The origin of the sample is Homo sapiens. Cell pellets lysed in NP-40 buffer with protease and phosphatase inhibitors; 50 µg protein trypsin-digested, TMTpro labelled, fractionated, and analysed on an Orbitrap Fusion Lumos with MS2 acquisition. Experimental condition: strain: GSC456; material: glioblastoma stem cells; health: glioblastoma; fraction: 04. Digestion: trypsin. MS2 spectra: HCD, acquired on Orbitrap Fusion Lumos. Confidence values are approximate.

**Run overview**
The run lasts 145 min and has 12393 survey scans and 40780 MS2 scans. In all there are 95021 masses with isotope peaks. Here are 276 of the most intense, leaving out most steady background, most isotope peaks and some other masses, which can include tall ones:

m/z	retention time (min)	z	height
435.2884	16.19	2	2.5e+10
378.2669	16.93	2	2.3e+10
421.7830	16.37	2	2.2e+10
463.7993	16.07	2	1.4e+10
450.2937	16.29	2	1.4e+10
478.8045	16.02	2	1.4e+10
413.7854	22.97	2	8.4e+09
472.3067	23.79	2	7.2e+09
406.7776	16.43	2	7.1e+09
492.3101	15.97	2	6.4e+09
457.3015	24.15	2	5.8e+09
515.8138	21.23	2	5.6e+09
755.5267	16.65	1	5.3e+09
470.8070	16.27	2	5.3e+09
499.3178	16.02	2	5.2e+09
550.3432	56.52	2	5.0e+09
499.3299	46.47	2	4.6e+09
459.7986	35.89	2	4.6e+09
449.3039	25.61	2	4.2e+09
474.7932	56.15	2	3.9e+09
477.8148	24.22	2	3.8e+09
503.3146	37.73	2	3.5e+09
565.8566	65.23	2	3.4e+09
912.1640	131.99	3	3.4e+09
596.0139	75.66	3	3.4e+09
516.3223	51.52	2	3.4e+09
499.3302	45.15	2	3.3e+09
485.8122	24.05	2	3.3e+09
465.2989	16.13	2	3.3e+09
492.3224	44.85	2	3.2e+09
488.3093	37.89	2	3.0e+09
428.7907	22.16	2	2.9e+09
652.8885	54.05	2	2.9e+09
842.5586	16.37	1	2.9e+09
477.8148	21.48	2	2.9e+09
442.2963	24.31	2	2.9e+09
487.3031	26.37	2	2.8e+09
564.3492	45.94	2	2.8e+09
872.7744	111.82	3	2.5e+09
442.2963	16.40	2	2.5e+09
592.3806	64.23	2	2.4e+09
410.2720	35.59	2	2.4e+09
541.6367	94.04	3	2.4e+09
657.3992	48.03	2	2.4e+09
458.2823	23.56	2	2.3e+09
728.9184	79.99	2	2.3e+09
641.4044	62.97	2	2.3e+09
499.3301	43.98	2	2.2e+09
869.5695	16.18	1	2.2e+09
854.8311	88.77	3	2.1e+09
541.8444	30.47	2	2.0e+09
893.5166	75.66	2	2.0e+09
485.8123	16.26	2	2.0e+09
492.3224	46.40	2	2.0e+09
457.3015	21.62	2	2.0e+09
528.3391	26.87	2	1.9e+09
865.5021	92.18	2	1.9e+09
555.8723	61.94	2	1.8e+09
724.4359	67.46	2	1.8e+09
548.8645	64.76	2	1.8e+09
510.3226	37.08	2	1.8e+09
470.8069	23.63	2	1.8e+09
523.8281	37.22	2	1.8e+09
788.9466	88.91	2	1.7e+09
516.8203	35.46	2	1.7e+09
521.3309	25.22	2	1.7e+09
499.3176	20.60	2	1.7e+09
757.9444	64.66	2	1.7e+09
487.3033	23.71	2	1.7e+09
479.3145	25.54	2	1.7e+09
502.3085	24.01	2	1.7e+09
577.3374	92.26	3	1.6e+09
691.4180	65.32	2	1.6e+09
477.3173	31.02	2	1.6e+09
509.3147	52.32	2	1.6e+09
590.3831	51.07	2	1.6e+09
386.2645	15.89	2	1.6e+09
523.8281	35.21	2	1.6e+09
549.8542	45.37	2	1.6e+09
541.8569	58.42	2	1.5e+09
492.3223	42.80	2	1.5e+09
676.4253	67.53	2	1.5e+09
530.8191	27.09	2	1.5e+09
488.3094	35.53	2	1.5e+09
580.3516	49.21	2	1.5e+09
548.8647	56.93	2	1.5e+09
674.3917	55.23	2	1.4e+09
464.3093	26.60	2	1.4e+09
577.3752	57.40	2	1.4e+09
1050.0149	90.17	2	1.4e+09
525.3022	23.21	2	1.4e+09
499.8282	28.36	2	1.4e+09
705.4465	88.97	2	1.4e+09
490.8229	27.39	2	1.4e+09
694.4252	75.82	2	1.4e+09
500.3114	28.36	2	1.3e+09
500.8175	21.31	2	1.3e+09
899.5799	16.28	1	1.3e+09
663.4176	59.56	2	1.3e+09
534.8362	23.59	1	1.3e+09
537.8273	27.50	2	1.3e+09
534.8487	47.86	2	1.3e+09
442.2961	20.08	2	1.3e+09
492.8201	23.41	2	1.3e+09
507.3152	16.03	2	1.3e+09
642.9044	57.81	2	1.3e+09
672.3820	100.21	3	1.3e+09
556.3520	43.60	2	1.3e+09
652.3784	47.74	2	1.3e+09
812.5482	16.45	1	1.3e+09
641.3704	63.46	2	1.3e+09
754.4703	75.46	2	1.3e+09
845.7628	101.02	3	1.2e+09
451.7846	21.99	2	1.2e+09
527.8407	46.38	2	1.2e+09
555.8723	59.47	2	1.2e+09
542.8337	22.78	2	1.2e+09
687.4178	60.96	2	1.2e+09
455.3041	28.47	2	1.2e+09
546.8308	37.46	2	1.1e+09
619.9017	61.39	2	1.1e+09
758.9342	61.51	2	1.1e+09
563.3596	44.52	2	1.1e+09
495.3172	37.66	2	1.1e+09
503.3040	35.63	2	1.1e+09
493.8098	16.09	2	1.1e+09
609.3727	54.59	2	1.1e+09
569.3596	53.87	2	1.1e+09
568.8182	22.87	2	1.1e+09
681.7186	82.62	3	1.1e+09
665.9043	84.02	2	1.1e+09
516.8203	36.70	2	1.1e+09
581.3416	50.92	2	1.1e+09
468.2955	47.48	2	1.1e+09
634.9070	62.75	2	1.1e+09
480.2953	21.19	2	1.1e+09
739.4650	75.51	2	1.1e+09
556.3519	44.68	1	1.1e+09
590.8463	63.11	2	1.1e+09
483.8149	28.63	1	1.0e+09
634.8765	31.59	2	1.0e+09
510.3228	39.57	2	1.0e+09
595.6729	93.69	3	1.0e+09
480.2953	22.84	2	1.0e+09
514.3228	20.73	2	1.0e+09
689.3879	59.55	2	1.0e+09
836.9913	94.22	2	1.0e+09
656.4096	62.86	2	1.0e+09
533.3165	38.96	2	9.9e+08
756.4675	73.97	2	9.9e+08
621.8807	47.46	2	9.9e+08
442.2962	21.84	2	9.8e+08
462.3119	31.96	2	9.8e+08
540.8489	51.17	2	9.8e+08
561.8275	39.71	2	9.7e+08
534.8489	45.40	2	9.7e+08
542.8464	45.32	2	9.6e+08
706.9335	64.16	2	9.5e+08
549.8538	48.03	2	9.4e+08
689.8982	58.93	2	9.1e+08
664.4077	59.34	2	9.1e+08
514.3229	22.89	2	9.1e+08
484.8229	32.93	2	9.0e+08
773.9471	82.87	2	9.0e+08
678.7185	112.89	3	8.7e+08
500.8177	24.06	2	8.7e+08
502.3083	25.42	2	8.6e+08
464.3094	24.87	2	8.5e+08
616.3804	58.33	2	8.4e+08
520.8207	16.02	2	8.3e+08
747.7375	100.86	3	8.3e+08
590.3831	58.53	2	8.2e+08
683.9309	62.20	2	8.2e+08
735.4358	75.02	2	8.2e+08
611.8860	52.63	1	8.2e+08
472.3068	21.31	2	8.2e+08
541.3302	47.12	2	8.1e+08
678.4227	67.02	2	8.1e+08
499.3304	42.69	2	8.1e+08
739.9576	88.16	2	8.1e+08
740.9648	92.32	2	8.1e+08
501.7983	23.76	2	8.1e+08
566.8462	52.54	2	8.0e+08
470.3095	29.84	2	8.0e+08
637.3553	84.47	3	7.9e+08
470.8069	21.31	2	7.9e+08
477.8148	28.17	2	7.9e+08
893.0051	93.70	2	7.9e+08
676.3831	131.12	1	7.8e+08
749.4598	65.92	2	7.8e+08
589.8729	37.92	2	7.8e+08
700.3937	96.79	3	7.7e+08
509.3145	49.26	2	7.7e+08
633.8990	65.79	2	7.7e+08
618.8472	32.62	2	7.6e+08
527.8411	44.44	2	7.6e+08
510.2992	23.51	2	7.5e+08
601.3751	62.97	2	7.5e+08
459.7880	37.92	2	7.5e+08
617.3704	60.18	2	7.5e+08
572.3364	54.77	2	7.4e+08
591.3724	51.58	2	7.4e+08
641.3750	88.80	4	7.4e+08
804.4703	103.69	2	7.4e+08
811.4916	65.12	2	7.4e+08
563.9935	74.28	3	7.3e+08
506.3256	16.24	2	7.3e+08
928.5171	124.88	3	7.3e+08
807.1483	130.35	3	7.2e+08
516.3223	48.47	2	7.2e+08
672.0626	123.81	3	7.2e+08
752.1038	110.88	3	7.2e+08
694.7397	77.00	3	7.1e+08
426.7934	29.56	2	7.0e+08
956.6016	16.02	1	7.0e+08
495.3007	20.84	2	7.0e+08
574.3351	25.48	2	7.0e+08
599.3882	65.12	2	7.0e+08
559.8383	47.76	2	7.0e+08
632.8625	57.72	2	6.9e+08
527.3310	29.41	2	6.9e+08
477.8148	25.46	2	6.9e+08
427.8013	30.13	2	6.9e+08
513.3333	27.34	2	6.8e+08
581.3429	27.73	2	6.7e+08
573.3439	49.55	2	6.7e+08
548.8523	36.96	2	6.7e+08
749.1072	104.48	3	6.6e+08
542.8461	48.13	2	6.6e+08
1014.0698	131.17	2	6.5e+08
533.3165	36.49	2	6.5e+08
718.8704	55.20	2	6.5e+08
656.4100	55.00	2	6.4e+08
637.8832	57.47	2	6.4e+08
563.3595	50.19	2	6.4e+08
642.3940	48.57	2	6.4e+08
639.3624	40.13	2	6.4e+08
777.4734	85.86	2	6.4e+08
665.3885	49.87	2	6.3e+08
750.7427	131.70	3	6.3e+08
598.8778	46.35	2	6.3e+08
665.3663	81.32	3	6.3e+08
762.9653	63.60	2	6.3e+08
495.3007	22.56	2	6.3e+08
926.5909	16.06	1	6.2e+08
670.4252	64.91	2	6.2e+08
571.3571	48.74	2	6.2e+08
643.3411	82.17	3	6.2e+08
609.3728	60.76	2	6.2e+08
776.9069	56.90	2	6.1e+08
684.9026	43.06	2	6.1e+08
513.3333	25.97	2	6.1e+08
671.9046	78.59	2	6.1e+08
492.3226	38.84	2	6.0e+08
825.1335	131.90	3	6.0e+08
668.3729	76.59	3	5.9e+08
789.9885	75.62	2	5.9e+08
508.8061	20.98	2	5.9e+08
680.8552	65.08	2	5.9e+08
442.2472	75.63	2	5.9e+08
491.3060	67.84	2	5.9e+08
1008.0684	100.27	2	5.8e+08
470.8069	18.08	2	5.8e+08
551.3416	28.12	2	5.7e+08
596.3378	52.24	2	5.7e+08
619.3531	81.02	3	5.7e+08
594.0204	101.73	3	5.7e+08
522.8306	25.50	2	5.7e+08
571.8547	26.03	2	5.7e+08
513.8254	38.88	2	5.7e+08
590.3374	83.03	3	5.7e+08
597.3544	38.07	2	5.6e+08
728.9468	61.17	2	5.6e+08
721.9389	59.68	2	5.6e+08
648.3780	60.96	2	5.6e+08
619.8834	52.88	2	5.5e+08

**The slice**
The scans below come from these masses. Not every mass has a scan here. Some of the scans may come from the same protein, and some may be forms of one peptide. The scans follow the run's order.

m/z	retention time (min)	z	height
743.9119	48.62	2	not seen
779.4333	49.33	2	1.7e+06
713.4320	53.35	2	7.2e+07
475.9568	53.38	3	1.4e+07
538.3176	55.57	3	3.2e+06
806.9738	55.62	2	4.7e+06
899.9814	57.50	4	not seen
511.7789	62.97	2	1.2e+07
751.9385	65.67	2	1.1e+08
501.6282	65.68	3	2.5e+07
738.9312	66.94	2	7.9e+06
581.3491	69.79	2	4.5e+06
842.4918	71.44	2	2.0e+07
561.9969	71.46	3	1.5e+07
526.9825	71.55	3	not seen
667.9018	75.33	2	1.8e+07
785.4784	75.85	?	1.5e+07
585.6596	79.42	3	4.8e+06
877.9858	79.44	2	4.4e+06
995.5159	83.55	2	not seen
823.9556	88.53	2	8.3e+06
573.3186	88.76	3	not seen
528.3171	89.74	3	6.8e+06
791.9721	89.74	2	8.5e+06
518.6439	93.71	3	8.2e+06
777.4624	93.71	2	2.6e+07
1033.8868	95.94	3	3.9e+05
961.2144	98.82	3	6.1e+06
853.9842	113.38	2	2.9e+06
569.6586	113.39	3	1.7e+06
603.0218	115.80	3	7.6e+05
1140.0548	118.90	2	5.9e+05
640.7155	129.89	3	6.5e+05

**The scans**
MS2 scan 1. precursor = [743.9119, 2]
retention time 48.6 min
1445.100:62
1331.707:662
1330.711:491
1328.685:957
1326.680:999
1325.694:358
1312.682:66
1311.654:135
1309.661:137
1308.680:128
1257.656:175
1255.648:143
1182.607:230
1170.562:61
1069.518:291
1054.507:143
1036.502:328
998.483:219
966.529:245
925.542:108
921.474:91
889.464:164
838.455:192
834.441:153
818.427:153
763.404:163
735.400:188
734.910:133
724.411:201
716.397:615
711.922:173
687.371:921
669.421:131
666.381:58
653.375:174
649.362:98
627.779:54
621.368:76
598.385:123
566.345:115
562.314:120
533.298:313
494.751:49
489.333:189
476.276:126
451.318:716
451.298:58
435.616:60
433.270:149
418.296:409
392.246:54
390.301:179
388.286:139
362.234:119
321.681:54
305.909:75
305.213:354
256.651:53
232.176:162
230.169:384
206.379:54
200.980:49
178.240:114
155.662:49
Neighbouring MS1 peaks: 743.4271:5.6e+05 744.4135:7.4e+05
Fragment assignments: 305.213 = cleaved tag, 390.301 = a1, 418.296 = b1, 451.318 = y1, 489.333 = b2, 566.345 = y2, 621.368 = a3, 649.362 = b3, 653.375 = y3, 724.411 = y4, 734.910 = p-H2O^2, 735.400 = p-NH3^2, 763.404 = b4, 834.441 = b5, 838.455 = y5, 921.474 = b6, 998.483 = y6, 1036.502 = b7, 1069.518 = y7
Peptide call: [+304.2071]-LAC[+57.0215]NASDK[+304.2071] (prob. 99%)
From: Replication factor C subunit 2 (RFC2, P35250)

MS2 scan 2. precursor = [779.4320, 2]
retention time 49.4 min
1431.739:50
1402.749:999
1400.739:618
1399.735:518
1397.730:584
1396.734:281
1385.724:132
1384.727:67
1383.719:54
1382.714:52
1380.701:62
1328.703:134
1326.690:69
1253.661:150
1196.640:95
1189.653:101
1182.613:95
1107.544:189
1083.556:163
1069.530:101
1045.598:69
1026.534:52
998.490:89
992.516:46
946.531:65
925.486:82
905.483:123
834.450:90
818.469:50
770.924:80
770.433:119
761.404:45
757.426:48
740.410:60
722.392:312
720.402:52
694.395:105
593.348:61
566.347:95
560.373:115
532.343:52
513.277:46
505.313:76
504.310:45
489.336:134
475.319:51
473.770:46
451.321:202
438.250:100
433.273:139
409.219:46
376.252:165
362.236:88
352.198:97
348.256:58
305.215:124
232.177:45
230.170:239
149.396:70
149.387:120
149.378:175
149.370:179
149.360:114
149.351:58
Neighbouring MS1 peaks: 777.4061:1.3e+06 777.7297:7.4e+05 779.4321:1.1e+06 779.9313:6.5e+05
Compared with scan 1, the neutral mass is about 71.04 Da heavier. Shared peaks include that scan's y1, y2, y6 and y7. Shifted by that mass: scan 1's b1 to 489.336 (b2 here), b2 to 560.373 (b3 here), b3 to 720.402 (b4 here), b4 to 834.450 (b5 here), b5 to 905.483 (b6 here).
Fragment assignments: 305.215 = cleaved tag, 348.256 = a1, 376.252 = b1, 451.321 = y1, 489.336 = b2, 560.373 = b3, 566.347 = y2, 720.402 = b4, 770.433 = p-H2O^2, 770.924 = p-NH3^2, 834.450 = b5, 905.483 = b6, 992.516 = b7, 998.490 = y6, 1069.530 = y7, 1107.544 = b8, 1182.613 = y8
Peptide call: [+304.2071]-ALAC[+57.0215]NASDK[+304.2071] (prob. 99%)
From: Replication factor C subunit 2 (RFC2, P35250)

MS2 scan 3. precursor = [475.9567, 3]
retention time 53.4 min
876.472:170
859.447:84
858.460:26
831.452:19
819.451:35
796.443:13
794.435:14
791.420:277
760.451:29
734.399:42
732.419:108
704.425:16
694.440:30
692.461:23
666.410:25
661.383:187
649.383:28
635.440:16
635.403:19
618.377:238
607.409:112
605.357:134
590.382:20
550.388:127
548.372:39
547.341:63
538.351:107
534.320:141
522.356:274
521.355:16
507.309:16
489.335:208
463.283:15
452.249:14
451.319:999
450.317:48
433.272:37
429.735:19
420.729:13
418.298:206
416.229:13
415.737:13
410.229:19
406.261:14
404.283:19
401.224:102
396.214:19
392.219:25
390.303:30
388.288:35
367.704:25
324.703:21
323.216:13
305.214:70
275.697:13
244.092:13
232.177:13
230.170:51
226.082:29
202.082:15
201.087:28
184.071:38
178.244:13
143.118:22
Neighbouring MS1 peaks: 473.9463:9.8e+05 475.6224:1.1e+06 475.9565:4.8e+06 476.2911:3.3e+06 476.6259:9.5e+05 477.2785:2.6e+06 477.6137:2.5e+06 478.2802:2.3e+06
Fragment assignments: 201.087 = internal AE, 305.214 = cleaved tag, 406.261 = b1, 451.319 = y1, 463.283 = b2, 522.356 = y2, 534.320 = b3, 605.357 = b4, 635.440 = y3, 692.461 = y4, 734.399 = b5, 791.420 = b6
Peptide call: [+304.2071]-TGAAEGLAK[+304.2071] (prob. 99%)
From: Condensin complex subunit 3 (NCAPG, Q9BPX3)

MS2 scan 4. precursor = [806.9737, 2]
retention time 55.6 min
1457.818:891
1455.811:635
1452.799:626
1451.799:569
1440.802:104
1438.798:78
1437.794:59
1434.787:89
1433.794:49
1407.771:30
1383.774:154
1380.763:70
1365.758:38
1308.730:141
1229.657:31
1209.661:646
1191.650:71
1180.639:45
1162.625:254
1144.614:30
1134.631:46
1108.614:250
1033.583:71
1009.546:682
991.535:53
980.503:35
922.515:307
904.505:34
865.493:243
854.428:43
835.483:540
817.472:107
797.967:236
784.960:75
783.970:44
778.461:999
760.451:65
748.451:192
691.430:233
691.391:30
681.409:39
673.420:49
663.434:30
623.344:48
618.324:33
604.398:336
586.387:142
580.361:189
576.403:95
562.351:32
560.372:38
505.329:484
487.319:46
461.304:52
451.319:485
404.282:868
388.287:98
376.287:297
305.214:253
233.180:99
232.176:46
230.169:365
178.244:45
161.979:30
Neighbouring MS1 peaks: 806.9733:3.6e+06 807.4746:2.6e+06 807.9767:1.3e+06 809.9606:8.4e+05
Fragment assignments: 305.214 = cleaved tag, 376.287 = a1, 404.282 = b1, 451.319 = y1, 487.319 = b2-H2O, 505.329 = b2, 562.351 = y2-H2O, 576.403 = a3, 580.361 = y2, 586.387 = b3-H2O, 604.398 = b3, 663.434 = a4, 673.420 = b4-H2O, 681.409 = y3, 691.430 = b4, 748.451 = b5, 760.451 = y4-H2O, 778.461 = y4, 797.967 = p-H2O^2, 817.472 = b6-H2O, 835.483 = b6, 865.493 = y5, 904.505 = y6-H2O, 922.515 = y6, 991.535 = y7-H2O, 1009.546 = y7, 1033.583 = b8, 1108.614 = y8, 1134.631 = a9, 1144.614 = b9-H2O, 1162.625 = b9, 1191.650 = y9-H2O, 1209.661 = y9
Peptide call: [+304.2071]-VTVSGSPTEK[+304.2071] (prob. 99%)
From: LRP chaperone MESD (MESD, Q14696)

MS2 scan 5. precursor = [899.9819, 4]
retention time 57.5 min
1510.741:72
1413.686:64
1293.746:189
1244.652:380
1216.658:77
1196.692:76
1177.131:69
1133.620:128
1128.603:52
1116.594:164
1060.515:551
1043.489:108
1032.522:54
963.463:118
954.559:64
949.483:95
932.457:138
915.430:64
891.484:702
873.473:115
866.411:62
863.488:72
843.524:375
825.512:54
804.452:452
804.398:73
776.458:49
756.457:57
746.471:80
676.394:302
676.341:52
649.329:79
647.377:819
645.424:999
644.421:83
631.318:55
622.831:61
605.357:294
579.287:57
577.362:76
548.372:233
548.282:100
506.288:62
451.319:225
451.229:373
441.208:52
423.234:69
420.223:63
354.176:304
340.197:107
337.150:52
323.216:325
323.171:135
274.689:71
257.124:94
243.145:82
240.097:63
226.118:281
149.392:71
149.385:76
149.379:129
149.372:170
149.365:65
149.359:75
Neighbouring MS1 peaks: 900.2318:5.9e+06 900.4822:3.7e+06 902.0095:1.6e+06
Fragment assignments: 226.118 = internal PQ, 257.124 = internal QQ, 274.689 = y2^2, 323.171 = internal QPP, 323.216 = y3^2, 354.176 = internal PQQ, 420.223 = internal QPPP, 441.208 = internal QSPQ, 451.229 = internal PQQP, 451.319 = y1, 506.288 = b3, 548.282 = internal PQQPP, 548.372 = y2, 577.362 = a4, 579.287 = internal PPQQQ, 605.357 = b4, 645.424 = y3, 647.377 = y9^2, 649.329 = internal PPQQPT, 676.341 = internal PPPQQQ, 676.394 = b5, 746.471 = y4, 776.458 = a6, 804.452 = b6, 825.512 = y5-H2O, 843.524 = y5, 863.488 = a7, 873.473 = b7-H2O, 891.484 = b7, 954.559 = y6-NH3, 1116.594 = b9, 1128.603 = y17^2, 1177.131 = y18^2, 1196.692 = y8, 1216.658 = a10, 1244.652 = b10, 1293.746 = y9
Peptide call: [+304.2071]-GSGVAQSPQQPPPQQQQQQPPQQPTPPK[+304.2071] (prob. 99%)
From: Phosphofurin acidic cluster sorting protein 1 (PACS1, Q6VY07)

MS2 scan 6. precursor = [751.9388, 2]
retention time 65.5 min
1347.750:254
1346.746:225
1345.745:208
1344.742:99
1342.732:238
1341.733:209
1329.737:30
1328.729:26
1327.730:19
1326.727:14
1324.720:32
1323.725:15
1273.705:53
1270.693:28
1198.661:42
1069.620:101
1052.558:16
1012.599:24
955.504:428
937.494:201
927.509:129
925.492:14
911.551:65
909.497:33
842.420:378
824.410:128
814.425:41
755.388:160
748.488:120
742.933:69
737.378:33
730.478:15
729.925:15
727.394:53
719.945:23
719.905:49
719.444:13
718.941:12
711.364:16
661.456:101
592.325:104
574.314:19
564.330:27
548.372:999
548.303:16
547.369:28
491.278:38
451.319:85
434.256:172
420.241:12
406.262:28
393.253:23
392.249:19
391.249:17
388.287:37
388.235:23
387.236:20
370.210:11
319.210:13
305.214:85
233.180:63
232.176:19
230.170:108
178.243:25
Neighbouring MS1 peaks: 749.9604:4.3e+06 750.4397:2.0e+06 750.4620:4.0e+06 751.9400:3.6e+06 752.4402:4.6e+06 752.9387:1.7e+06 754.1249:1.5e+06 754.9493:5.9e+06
Fragment assignments: 305.214 = cleaved tag, 406.262 = a1, 434.256 = b1, 451.319 = y1, 491.278 = b2, 548.372 = y2, 564.330 = a3, 574.314 = b3-H2O, 592.325 = b3, 661.456 = y3, 727.394 = a4, 730.478 = y4-H2O, 737.378 = b4-H2O, 742.933 = p-H2O^2, 748.488 = y4, 755.388 = b4, 814.425 = a5, 824.410 = b5-H2O, 842.420 = b5, 911.551 = y5, 927.509 = a6, 937.494 = b6-H2O, 955.504 = b6, 1012.599 = y6, 1052.558 = b7, 1069.620 = y7
Peptide call: [+304.2071]-EGTYSLPK[+304.2071] (prob. 99%)
From: Ganglioside GM2 activator (GM2A, P17900)

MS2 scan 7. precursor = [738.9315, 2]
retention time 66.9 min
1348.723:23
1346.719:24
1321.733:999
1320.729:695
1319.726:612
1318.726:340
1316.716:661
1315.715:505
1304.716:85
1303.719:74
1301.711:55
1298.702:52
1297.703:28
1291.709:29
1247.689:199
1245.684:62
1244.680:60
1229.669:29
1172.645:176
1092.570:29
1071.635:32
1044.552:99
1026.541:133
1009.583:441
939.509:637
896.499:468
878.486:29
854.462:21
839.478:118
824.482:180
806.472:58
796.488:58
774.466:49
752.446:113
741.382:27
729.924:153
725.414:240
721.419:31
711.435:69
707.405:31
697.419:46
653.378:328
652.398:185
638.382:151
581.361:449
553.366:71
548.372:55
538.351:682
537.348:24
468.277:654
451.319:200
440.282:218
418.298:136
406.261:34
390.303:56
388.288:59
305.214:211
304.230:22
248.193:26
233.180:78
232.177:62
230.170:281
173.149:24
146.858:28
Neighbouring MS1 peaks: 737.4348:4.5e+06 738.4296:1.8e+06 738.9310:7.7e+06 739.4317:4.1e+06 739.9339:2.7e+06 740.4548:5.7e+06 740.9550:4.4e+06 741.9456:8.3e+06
Fragment assignments: 305.214 = cleaved tag, 440.282 = a1, 451.319 = y1, 468.277 = b1, 538.351 = y2, 553.366 = a2, 581.361 = b2, 638.382 = b3, 653.378 = y3, 697.419 = a4, 707.405 = b4-H2O, 725.414 = b4, 729.924 = p-H2O^2, 752.446 = y4, 796.488 = a5, 806.472 = b5-H2O, 824.482 = b5, 839.478 = y5, 878.486 = y6-H2O, 896.499 = y6, 939.509 = b6, 1009.583 = y7, 1026.541 = b7
Peptide call: [+304.2071]-YLGSVDSK[+304.2071] (prob. 99%)
From: Phosphofurin acidic cluster sorting protein 1 (PACS1, Q6VY07)

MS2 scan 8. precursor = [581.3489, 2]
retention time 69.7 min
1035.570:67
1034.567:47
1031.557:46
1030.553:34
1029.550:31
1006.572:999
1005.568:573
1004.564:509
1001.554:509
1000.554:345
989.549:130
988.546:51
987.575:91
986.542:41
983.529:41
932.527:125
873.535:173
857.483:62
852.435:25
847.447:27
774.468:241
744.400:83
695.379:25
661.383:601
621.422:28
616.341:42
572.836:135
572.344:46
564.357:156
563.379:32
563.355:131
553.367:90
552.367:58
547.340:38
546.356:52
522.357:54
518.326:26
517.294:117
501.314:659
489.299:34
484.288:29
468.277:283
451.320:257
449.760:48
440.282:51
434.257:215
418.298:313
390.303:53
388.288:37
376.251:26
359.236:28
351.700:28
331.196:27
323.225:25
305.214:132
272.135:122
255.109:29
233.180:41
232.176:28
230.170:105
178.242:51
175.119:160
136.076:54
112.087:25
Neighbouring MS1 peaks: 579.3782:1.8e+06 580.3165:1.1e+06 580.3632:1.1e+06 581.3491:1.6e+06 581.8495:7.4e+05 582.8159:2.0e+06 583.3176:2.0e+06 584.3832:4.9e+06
Fragment assignments: 112.087 = immonium R-NH3, 175.119 = y1, 272.135 = y2-NH3, 305.214 = cleaved tag, 390.303 = a1, 418.298 = b1, 484.288 = y4-NH3, 501.314 = y4, 546.356 = b2, 572.344 = p-H2O^2, 572.836 = p-NH3^2, 616.341 = y5, 661.383 = b3, 744.400 = y6, 774.468 = b4, 873.535 = b5, 987.575 = b6
Peptide call: [+304.2071]-LQDLVNR (prob. 99%)
From: Retinoblastoma-binding protein 5 (RBBP5, Q15291)

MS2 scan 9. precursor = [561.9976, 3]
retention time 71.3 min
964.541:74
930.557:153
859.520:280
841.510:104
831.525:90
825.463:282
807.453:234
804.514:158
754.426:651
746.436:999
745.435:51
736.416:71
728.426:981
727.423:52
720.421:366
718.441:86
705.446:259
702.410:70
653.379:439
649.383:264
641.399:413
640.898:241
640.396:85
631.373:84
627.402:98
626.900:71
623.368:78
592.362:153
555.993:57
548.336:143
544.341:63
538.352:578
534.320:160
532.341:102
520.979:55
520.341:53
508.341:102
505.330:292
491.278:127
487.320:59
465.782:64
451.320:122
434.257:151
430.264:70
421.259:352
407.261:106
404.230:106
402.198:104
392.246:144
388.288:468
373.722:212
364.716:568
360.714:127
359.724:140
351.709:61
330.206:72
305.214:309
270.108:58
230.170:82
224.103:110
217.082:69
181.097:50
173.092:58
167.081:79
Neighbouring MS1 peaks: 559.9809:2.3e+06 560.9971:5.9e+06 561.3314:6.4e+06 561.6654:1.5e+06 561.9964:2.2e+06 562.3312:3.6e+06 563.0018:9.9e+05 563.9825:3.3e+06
Fragment assignments: 173.092 = internal AT, 217.082 = internal TD, 305.214 = cleaved tag, 392.246 = b1, 404.230 = y5-H2O^2, 487.320 = b2-H2O, 505.330 = b2, 520.341 = y2-H2O, 538.352 = y2, 544.341 = b3-H2O, 548.336 = internal DK[+304.2071], 555.993 = p-H2O^3, 631.373 = internal TDK[+304.2071]-H2O, 641.399 = b4-H2O, 649.383 = internal TDK[+304.2071], 653.379 = y3, 718.441 = a5, 720.421 = internal ATDK[+304.2071], 728.426 = b5-H2O, 736.416 = y4-H2O, 746.436 = b5, 754.426 = y4, 807.453 = y5-H2O, 825.463 = y5, 831.525 = a6, 841.510 = b6-H2O, 859.520 = b6, 930.557 = b7
Peptide call: [+304.2071]-SLGPSLATDK[+304.2071]S (prob. 99%)
From: Thioredoxin-related transmembrane protein 1 (TMX1, Q9H3N1)

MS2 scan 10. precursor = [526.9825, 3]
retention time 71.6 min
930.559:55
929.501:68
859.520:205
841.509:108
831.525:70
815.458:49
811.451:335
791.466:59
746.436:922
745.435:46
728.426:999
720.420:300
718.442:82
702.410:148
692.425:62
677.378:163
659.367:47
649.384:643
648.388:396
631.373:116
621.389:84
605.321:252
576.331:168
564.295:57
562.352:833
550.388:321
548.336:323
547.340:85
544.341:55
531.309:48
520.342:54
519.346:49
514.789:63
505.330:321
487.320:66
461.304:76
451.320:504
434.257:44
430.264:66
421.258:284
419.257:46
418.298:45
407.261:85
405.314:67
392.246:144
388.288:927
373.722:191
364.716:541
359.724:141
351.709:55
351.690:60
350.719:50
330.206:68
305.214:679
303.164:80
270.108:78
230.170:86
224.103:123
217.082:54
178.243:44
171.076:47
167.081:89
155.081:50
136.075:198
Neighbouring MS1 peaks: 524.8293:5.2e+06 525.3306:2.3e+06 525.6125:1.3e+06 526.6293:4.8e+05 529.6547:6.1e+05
Against scan 9, the neutral mass is about 105.05 Da lighter. Recurring here: scan 9's b1, b2, b5, b6 and b7. Moved by the same mass: scan 9's y3 to 548.336 (y2 here), y4 to 649.384 (y3 here), y5 to 720.420 (y4 here).
Fragment assignments: 155.081 = internal GP, 270.108 = internal ATD[-18.0106], 305.214 = cleaved tag, 351.709 = y4-H2O^2, 392.246 = b1, 451.320 = y1, 487.320 = b2-H2O, 505.330 = b2, 531.309 = y2-NH3, 544.341 = b3-H2O, 548.336 = y2, 562.352 = b3, 631.373 = y3-H2O, 649.384 = y3, 702.410 = y4-H2O, 718.442 = a5, 720.420 = y4, 728.426 = b5-H2O, 746.436 = b5, 831.525 = a6, 841.509 = b6-H2O, 859.520 = b6, 930.559 = b7
Peptide call: [+304.2071]-SLGPSLATD[-18.0106]K[+304.2071] (prob. 85%)
From: Thioredoxin-related transmembrane protein 1 (TMX1, Q9H3N1)

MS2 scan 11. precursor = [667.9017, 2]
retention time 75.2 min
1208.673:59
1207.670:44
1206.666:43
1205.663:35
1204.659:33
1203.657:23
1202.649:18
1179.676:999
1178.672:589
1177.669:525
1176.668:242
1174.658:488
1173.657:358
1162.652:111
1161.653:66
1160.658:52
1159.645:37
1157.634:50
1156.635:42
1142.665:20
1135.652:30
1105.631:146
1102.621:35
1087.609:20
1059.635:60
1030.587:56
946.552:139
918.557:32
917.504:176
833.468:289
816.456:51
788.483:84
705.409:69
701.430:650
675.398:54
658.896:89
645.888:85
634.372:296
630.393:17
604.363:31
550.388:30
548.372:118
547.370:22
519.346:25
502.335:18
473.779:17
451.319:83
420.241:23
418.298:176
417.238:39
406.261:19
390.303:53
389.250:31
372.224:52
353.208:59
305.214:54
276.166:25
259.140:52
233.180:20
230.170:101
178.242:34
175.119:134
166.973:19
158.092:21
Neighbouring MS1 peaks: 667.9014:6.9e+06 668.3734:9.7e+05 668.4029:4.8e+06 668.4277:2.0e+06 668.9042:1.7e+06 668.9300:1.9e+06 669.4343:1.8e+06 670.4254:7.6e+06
Fragment assignments: 158.092 = y1-NH3, 175.119 = y1, 259.140 = y2-NH3, 276.166 = y2, 305.214 = cleaved tag, 372.224 = y3-NH3, 389.250 = y3, 390.303 = a1, 418.298 = b1, 502.335 = y4, 519.346 = b2, 630.393 = y5, 634.372 = b3, 658.896 = p-H2O^2, 701.430 = y6, 705.409 = b4, 816.456 = y7, 833.468 = b5, 917.504 = y8, 918.557 = a6, 946.552 = b6, 1059.635 = b7, 1142.665 = b8-H2O
Peptide call: [+304.2071]-LTDAQILTR (prob. 99%)
From: Replication factor C subunit 2 (RFC2, P35250)

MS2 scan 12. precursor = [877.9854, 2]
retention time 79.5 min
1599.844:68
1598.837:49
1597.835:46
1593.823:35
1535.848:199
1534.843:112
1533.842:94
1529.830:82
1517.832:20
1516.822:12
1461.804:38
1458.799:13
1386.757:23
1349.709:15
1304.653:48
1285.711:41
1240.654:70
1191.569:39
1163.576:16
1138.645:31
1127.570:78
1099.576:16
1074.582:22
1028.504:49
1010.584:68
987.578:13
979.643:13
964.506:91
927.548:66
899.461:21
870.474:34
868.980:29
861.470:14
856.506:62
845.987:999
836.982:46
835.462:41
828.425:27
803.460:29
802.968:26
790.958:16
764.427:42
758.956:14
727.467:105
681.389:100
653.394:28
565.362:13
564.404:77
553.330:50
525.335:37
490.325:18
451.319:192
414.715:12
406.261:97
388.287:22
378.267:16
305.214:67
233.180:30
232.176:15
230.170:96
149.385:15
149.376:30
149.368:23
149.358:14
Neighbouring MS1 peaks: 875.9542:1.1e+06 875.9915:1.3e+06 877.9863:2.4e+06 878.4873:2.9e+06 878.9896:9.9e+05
Fragment assignments: 305.214 = cleaved tag, 378.267 = a1, 406.261 = b1, 451.319 = y1, 525.335 = a2, 553.330 = b2, 564.404 = y2, 653.394 = a3, 681.389 = b3, 727.467 = y3, 764.427 = b4-CH4SO, 828.425 = b4, 835.462 = b5-CH4SO, 845.987 = p-CH4SO^2, 856.506 = y4, 868.980 = p-H2O^2, 899.461 = b5, 927.548 = y5, 964.506 = b6-CH4SO, 1010.584 = y6-CH4SO, 1028.504 = b6, 1074.582 = y6, 1127.570 = b7-CH4SO, 1138.645 = y7-CH4SO, 1163.576 = a7, 1191.569 = b7, 1240.654 = b8-CH4SO, 1285.711 = y8-CH4SO, 1304.653 = b8, 1349.709 = y8
Peptide call: [+304.2071]-TFQM[+15.9949]AEYLK[+304.2071] (prob. 99%)
From: Replication factor C subunit 2 (RFC2, P35250)

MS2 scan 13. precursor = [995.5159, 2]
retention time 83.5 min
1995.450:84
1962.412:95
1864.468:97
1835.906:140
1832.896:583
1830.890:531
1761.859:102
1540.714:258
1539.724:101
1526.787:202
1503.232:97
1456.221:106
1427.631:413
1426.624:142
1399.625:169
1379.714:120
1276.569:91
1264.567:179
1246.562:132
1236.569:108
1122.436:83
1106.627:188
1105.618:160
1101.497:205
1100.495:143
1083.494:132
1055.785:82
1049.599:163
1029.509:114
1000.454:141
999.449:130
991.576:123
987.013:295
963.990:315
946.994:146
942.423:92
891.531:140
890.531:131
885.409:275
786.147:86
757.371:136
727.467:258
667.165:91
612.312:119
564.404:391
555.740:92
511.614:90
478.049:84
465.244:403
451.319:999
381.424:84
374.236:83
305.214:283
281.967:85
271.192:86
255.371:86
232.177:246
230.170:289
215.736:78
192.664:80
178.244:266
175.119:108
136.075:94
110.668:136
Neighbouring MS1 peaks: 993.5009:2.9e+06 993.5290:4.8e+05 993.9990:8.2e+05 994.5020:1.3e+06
Fragment assignments: 136.075 = immonium Y, 305.214 = cleaved tag, 451.319 = y1, 465.244 = b1, 564.404 = y2, 612.312 = b2, 727.467 = y3, 885.409 = b5, 890.531 = y4, 891.531 = y4 iso1, 942.423 = b6, 991.576 = y5, 999.449 = b7, 1000.454 = b7 iso1, 1100.495 = b8, 1105.618 = y7, 1106.627 = y7 iso1, 1426.624 = b10
Peptide call: [+304.2071]-C[+57.0215]FGSEGGTYYIK[+304.2071] (prob. 99%)
From: RNA-binding protein RO60 (RO60, P10155)

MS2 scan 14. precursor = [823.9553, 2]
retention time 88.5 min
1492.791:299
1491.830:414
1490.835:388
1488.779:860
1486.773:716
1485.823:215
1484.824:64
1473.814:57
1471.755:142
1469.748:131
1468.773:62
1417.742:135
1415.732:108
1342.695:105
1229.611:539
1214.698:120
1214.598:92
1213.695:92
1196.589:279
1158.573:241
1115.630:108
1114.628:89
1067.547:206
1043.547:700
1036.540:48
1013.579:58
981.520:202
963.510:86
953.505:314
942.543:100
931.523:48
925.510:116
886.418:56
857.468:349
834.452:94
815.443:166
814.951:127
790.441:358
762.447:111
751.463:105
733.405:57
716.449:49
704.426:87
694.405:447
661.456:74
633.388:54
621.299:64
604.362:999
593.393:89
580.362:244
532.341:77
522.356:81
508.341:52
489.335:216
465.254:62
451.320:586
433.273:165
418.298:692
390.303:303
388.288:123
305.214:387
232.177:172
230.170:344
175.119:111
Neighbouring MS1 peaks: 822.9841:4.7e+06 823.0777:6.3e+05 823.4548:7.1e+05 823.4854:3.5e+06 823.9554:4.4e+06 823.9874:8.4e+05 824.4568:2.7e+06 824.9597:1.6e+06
Fragment assignments: 305.214 = cleaved tag, 390.303 = a1, 418.298 = b1, 451.320 = y1, 489.335 = b2, 580.362 = y2, 604.362 = b3, 694.405 = y3, 762.447 = a4, 790.441 = b4, 814.951 = p-H2O^2, 815.443 = p-NH3^2, 857.468 = y4, 925.510 = a5, 953.505 = b5, 1043.547 = y5, 1067.547 = b6, 1158.573 = y6, 1196.589 = b7, 1229.611 = y7
Peptide call: [+304.2071]-IADWYNEK[+304.2071] (prob. 99%)
From: RNA-binding protein RO60 (RO60, P10155)

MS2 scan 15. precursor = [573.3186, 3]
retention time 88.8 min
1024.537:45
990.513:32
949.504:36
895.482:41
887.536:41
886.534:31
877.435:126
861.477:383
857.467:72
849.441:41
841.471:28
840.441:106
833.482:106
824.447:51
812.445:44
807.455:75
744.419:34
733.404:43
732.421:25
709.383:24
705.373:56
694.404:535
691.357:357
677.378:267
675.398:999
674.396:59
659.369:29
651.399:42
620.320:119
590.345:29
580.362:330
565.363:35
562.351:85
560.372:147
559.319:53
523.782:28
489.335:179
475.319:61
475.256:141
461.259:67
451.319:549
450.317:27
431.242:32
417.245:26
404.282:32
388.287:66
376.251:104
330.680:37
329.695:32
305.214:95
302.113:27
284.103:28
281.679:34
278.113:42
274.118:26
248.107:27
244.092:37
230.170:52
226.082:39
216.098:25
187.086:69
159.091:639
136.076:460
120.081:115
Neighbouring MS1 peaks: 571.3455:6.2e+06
Compared with scan 14, this peptide measures about 71.04 Da heavier. Recurring here: that scan's y1, y2, y3 and y4. Shifted by that mass: that scan's b1 to 489.335 (b2 here), b2 to 560.372 (b3 here), b3 to 675.398 (b4 here), b4 to 861.477 (b5 here), b5 to 1024.537 (b6 here).
Fragment assignments: 136.076 = immonium Y, 159.091 = immonium W, 216.098 = internal NE-CO, 226.082 = internal NE-H2O, 244.092 = internal NE, 274.118 = internal DW-CO, 278.113 = internal YN, 281.679 = y2-H2O^2, 302.113 = internal DW, 305.214 = cleaved tag, 376.251 = b1, 451.319 = y1, 489.335 = b2, 560.372 = b3, 562.351 = y2-H2O, 580.362 = y2, 675.398 = b4, 677.378 = y3-NH3, 694.404 = y3, 833.482 = a5, 840.441 = y4-NH3, 857.467 = y4, 861.477 = b5, 1024.537 = b6
Peptide call: [+304.2071]-AIADWYNEK[+304.2071] (prob. 99%)
From: RNA-binding protein RO60 (RO60, P10155)

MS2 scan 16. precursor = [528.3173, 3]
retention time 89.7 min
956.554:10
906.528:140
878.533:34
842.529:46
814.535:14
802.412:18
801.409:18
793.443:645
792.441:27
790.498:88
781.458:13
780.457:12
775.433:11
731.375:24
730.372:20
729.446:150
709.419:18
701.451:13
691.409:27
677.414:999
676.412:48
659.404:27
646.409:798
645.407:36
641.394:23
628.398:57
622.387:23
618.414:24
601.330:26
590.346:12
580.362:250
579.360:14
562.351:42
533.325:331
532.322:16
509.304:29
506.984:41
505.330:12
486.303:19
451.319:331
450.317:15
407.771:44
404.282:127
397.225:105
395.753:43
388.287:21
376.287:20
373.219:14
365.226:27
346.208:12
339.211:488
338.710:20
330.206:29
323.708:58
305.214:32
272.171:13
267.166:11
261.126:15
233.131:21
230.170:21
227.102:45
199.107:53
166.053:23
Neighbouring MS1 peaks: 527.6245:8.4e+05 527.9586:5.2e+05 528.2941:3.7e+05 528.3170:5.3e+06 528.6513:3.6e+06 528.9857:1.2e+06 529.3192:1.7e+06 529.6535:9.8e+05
Fragment assignments: 199.107 = internal PE-CO, 227.102 = internal PE, 233.131 = internal LM[+15.9949]-CO, 261.126 = internal LM[+15.9949], 305.214 = cleaved tag, 330.206 = y3-H2O^2, 339.211 = y3^2, 376.287 = a1, 395.753 = y4^2, 404.282 = b1, 451.319 = y1, 505.330 = a2, 506.984 = p-CH4SO^3, 533.325 = b2, 562.351 = y2-H2O, 580.362 = y2, 618.414 = a3, 628.398 = b3-H2O, 646.409 = b3, 659.404 = y3-H2O, 677.414 = y3, 729.446 = b4-CH4SO, 775.433 = b4-H2O, 790.498 = y4, 793.443 = b4, 842.529 = b5-CH4SO, 878.533 = a5, 906.528 = b5
Peptide call: [+304.2071]-VELM[+15.9949]LPEK[+304.2071] (prob. 99%)
From: Mitochondrial pyruvate carrier 2 (MPC2, O95563)

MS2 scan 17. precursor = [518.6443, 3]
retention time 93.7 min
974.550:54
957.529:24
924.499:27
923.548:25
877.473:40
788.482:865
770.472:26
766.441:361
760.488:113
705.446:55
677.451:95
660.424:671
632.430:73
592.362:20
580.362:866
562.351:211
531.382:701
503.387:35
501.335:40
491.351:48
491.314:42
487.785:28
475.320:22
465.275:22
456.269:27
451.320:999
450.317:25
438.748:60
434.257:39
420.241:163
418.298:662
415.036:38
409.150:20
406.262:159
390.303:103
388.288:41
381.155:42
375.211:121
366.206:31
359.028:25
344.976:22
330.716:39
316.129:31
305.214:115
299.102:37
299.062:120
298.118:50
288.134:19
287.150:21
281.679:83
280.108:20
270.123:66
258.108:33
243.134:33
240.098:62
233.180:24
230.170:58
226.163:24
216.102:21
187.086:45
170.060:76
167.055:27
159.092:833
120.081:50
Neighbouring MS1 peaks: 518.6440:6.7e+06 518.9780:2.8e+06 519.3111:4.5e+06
Fragment assignments: 159.092 = immonium W, 226.163 = y1^2, 240.098 = internal EQ-H2O, 243.134 = internal LE, 258.108 = internal EQ, 281.679 = y2-H2O^2, 288.134 = internal WE-CO, 298.118 = internal WE-H2O, 305.214 = cleaved tag, 316.129 = internal WE, 375.211 = y3-NH3^2, 390.303 = a1, 418.298 = b1, 438.748 = y4-H2O^2, 451.320 = y1, 503.387 = a2, 531.382 = b2, 562.351 = y2-H2O, 580.362 = y2, 632.430 = a3, 660.424 = b3, 760.488 = a4, 766.441 = y3, 770.472 = b4-H2O, 788.482 = b4, 877.473 = y4-NH3, 957.529 = b5-NH3
Peptide call: [+304.2071]-LLEQWEK[+304.2071] (prob. 99%)
From: LRP chaperone MESD (MESD, Q14696) (or a close relative)

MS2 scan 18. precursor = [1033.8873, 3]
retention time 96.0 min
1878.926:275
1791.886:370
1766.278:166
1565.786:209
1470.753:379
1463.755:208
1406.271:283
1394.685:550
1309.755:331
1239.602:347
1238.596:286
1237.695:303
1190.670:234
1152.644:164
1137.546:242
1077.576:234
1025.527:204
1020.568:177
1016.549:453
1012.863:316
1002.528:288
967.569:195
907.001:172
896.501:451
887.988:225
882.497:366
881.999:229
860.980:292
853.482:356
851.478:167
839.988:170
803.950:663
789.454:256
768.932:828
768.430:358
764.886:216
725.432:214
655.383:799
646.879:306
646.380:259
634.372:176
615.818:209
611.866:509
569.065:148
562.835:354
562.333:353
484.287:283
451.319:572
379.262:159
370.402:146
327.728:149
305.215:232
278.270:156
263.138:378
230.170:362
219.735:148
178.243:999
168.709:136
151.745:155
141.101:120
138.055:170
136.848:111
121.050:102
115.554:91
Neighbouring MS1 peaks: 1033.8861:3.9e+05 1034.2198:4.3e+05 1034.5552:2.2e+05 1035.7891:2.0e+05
Fragment assignments: none made
Peptide call: not identified

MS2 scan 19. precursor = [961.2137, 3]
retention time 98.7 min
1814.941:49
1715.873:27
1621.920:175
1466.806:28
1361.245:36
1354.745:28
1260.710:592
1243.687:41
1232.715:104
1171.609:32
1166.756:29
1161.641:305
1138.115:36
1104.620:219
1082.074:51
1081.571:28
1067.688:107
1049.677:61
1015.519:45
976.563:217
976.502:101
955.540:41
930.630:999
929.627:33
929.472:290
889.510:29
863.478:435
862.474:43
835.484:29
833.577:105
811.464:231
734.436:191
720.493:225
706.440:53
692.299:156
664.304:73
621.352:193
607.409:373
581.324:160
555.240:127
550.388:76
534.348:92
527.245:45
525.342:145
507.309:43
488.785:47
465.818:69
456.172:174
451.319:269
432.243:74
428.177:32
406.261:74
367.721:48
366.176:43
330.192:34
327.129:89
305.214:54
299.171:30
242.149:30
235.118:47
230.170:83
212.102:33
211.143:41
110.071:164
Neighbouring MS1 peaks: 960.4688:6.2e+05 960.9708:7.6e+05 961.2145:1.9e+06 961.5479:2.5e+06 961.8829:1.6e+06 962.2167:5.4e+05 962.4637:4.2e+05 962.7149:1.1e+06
Fragment assignments: 110.071 = immonium H, 211.143 = internal PL, 212.102 = internal PN, 235.118 = internal HP, 242.149 = internal LQ, 299.171 = internal LQG, 305.214 = cleaved tag, 327.129 = internal PND, 366.176 = internal EVH, 406.261 = b1, 451.319 = y1, 456.172 = internal PNDE, 465.818 = y6^2, 507.309 = b2, 534.348 = y7^2, 550.388 = y2, 555.240 = internal PNDEV, 607.409 = y3, 621.352 = b3, 692.299 = internal PNDEVH, 706.440 = a4, 720.493 = y4, 734.436 = b4, 811.464 = y12^2, 833.577 = y5, 835.484 = a5, 863.478 = b5, 889.510 = y14^2, 930.630 = y6, 955.540 = p-NH3^3, 976.502 = b15^2, 976.563 = b6, 1067.688 = y7, 1081.571 = b17^2, 1082.074 = b17^2 iso1, 1104.620 = b7, 1138.115 = b18^2, 1161.641 = b8, 1166.756 = y8, 1232.715 = a9, 1243.687 = b9-NH3, 1260.710 = b9, 1621.920 = y12, 1715.873 = b13, 1814.941 = b14
Peptide call: [+304.2071]-TTNIELQGVPNDEVHPLLGVK[+304.2071] (prob. 99%)
From: Retinoblastoma-binding protein 5 (RBBP5, Q15291)

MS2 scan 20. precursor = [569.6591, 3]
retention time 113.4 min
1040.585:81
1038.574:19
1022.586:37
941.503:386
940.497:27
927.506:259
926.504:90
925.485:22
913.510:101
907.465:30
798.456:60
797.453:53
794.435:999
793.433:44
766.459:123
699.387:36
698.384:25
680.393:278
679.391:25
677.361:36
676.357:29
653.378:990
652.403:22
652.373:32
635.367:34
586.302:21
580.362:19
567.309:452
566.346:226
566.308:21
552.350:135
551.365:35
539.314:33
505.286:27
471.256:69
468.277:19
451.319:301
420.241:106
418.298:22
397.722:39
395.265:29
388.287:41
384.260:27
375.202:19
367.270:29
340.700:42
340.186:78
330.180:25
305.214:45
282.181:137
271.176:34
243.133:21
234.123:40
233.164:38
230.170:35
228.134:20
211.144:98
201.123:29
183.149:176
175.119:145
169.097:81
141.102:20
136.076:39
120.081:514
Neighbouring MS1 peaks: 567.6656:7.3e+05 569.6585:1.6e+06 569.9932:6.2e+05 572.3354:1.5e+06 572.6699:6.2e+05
Fragment assignments: 120.081 = immonium F, 201.123 = internal IS, 228.134 = internal IN, 305.214 = cleaved tag, 375.202 = internal FIN, 420.241 = b1, 451.319 = y1, 505.286 = y6-H2O^2, 539.314 = a2, 566.346 = y2, 567.309 = b2, 635.367 = y3-H2O, 652.403 = a3, 653.378 = y3, 680.393 = b3, 766.459 = y4, 794.435 = b4, 913.510 = a5, 941.503 = b5
Peptide call: [+304.2071]-DFINFISDK[+304.2071] (prob. 99%)
From: Thioredoxin-related transmembrane protein 1 (TMX1, Q9H3N1)

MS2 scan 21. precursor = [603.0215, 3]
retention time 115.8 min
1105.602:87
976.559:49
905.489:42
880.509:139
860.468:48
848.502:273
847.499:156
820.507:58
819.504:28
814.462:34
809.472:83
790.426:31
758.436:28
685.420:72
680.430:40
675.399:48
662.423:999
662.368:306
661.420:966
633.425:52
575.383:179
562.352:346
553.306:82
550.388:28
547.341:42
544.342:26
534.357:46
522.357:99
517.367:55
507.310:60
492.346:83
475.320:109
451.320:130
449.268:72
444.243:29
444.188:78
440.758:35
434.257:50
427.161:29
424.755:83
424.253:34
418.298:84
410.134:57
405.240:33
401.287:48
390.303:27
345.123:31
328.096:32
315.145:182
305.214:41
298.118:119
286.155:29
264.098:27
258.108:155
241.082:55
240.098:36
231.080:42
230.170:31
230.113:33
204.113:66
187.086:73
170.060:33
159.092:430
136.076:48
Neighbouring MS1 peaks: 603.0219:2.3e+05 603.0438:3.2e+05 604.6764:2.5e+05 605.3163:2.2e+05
Fragment assignments: 136.076 = immonium Y, 305.214 = cleaved tag, 390.303 = a1, 418.298 = b1, 451.320 = y1, 517.367 = b2, 522.357 = y2, 662.423 = b3-H2O, 680.430 = b3, 685.420 = y3, 809.472 = b4, 814.462 = y4, 880.509 = b5
Peptide call: [+304.2071]-LVYEALEYAK[+304.2071] (prob. 99%)
From: Regulator of microtubule dynamics protein 1 (RMDN1, Q96DB5)

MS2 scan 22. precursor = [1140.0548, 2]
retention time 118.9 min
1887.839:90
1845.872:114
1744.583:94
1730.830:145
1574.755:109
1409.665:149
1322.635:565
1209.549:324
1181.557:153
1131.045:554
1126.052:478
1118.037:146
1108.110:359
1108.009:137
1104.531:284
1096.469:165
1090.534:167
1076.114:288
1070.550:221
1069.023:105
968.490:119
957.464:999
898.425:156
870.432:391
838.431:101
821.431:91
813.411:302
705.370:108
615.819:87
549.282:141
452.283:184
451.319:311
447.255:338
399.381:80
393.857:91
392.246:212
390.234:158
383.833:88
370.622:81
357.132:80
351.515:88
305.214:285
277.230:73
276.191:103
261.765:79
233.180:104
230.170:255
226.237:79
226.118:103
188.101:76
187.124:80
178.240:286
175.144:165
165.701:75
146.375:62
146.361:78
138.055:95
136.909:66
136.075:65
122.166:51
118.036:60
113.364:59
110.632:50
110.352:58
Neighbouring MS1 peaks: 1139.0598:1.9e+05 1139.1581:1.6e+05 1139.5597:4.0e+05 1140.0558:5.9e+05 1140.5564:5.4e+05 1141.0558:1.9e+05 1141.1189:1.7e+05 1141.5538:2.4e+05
Fragment assignments: none made
Peptide call: no confident match

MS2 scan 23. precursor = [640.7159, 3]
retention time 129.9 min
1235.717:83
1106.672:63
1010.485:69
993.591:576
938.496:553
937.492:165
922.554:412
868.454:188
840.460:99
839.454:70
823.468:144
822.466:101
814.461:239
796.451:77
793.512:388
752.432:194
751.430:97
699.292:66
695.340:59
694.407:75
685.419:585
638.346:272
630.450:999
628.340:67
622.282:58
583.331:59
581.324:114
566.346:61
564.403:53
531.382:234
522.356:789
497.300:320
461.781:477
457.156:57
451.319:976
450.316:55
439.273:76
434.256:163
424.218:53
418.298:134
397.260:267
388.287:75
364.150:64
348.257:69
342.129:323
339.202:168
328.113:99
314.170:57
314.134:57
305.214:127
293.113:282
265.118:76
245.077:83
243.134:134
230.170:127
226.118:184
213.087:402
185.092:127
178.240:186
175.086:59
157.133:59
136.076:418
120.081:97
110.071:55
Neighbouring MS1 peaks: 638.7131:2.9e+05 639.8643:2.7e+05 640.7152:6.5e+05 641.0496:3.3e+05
Against scan 21, this peptide measures about 113.08 Da heavier. Recurring here: scan 21's b1, y1, y2, y3 and y4. Moved by the same mass: scan 21's b2 to 630.450 (b3 here), b3 to 793.512 (b4 here), b4 to 922.554 (b5 here), b5 to 993.591 (b6 here).
Fragment assignments: 136.076 = immonium Y, 243.134 = internal LE, 265.118 = internal YE-CO, 293.113 = internal YE, 305.214 = cleaved tag, 314.170 = internal EAL, 364.150 = internal YEA, 418.298 = b1, 451.319 = y1, 522.356 = y2, 531.382 = b2, 630.450 = b3, 685.419 = y3, 793.512 = b4, 796.451 = y4-H2O, 814.461 = y4, 922.554 = b5, 993.591 = b6, 1106.672 = b7, 1235.717 = b8
Peptide call: [+304.2071]-LLVYEALEYAK[+304.2071] (prob. 99%)
From: Regulator of microtubule dynamics protein 1 (RMDN1, Q96DB5)

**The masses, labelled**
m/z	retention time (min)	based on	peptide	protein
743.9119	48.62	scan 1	[+304.2071]-LAC[+57.0215]NASDK[+304.2071]	RFC2
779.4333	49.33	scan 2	[+304.2071]-ALAC[+57.0215]NASDK[+304.2071]	RFC2
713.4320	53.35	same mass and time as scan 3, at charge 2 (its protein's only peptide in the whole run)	[+304.2071]-TGAAEGLAK[+304.2071]	NCAPG (rests on one peptide)
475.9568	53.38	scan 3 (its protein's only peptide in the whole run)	[+304.2071]-TGAAEGLAK[+304.2071]	NCAPG (rests on one peptide)
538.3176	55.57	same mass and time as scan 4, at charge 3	[+304.2071]-VTVSGSPTEK[+304.2071]	MESD
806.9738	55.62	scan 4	[+304.2071]-VTVSGSPTEK[+304.2071]	MESD
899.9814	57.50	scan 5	[+304.2071]-GSGVAQSPQQPPPQQQQQQPPQQPTPPK[+304.2071]	PACS1
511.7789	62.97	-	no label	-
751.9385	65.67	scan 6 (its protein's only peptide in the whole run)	[+304.2071]-EGTYSLPK[+304.2071]	GM2A (rests on one peptide)
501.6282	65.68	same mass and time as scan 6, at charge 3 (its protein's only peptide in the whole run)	[+304.2071]-EGTYSLPK[+304.2071]	GM2A (rests on one peptide)
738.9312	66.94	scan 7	[+304.2071]-YLGSVDSK[+304.2071]	PACS1
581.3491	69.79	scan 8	[+304.2071]-LQDLVNR	RBBP5
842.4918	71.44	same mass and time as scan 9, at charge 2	[+304.2071]-SLGPSLATDK[+304.2071]S	TMX1
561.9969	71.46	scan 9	[+304.2071]-SLGPSLATDK[+304.2071]S	TMX1
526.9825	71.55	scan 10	[+304.2071]-SLGPSLATD[-18.0106]K[+304.2071]	TMX1
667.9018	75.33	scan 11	[+304.2071]-LTDAQILTR	RFC2
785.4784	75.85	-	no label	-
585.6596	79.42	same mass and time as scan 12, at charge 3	[+304.2071]-TFQM[+15.9949]AEYLK[+304.2071]	RFC2
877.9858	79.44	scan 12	[+304.2071]-TFQM[+15.9949]AEYLK[+304.2071]	RFC2
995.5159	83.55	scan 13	[+304.2071]-C[+57.0215]FGSEGGTYYIK[+304.2071]	RO60
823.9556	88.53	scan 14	[+304.2071]-IADWYNEK[+304.2071]	RO60
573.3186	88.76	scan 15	[+304.2071]-AIADWYNEK[+304.2071]	RO60
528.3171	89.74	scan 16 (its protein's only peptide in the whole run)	[+304.2071]-VELM[+15.9949]LPEK[+304.2071]	MPC2 (rests on one peptide)
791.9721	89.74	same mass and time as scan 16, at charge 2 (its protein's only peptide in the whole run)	[+304.2071]-VELM[+15.9949]LPEK[+304.2071]	MPC2 (rests on one peptide)
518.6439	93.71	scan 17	[+304.2071]-LLEQWEK[+304.2071]	MESD (or a close relative)
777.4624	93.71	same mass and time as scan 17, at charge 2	[+304.2071]-LLEQWEK[+304.2071]	MESD (or a close relative)
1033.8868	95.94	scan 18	no label	-
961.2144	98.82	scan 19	[+304.2071]-TTNIELQGVPNDEVHPLLGVK[+304.2071]	RBBP5
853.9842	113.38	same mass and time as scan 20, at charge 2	[+304.2071]-DFINFISDK[+304.2071]	TMX1
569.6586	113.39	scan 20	[+304.2071]-DFINFISDK[+304.2071]	TMX1
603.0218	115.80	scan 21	[+304.2071]-LVYEALEYAK[+304.2071]	RMDN1
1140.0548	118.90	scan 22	no label	-
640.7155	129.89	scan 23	[+304.2071]-LLVYEALEYAK[+304.2071]	RMDN1

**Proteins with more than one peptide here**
- Scans 1, 2, 11 and 12: 4 peptides of Replication factor C subunit 2 (RFC2, P35250). These scans cover residues 168-176, 193-201 and 305-313 of its 354 residues.
- Scans 4 and 17: 2 peptides of LRP chaperone MESD (MESD, Q14696). These scans cover residues 66-72 and 118-127 of its 234 residues. 1 of the peptides could also come from a close relative.
- Scans 5 and 7: 2 peptides of Phosphofurin acidic cluster sorting protein 1 (PACS1, Q6VY07). These scans cover residues 22-49 and 672-679 of its 963 residues.
- Scans 8 and 19: 2 peptides of Retinoblastoma-binding protein 5 (RBBP5, Q15291). These scans cover residues 245-251 and 454-474 of its 538 residues.
- Scans 9, 10 and 20: 3 peptides of Thioredoxin-related transmembrane protein 1 (TMX1, Q9H3N1). These scans cover residues 122-130 and 270-280 of its 280 residues.
- Scans 13, 14 and 15: 3 peptides of RNA-binding protein RO60 (RO60, P10155). These scans cover residues 38-49 and 151-159 of its 538 residues.
- Scans 21 and 23: 2 peptides of Regulator of microtubule dynamics protein 1 (RMDN1, Q96DB5). These scans cover residues 141-151 of its 314 residues.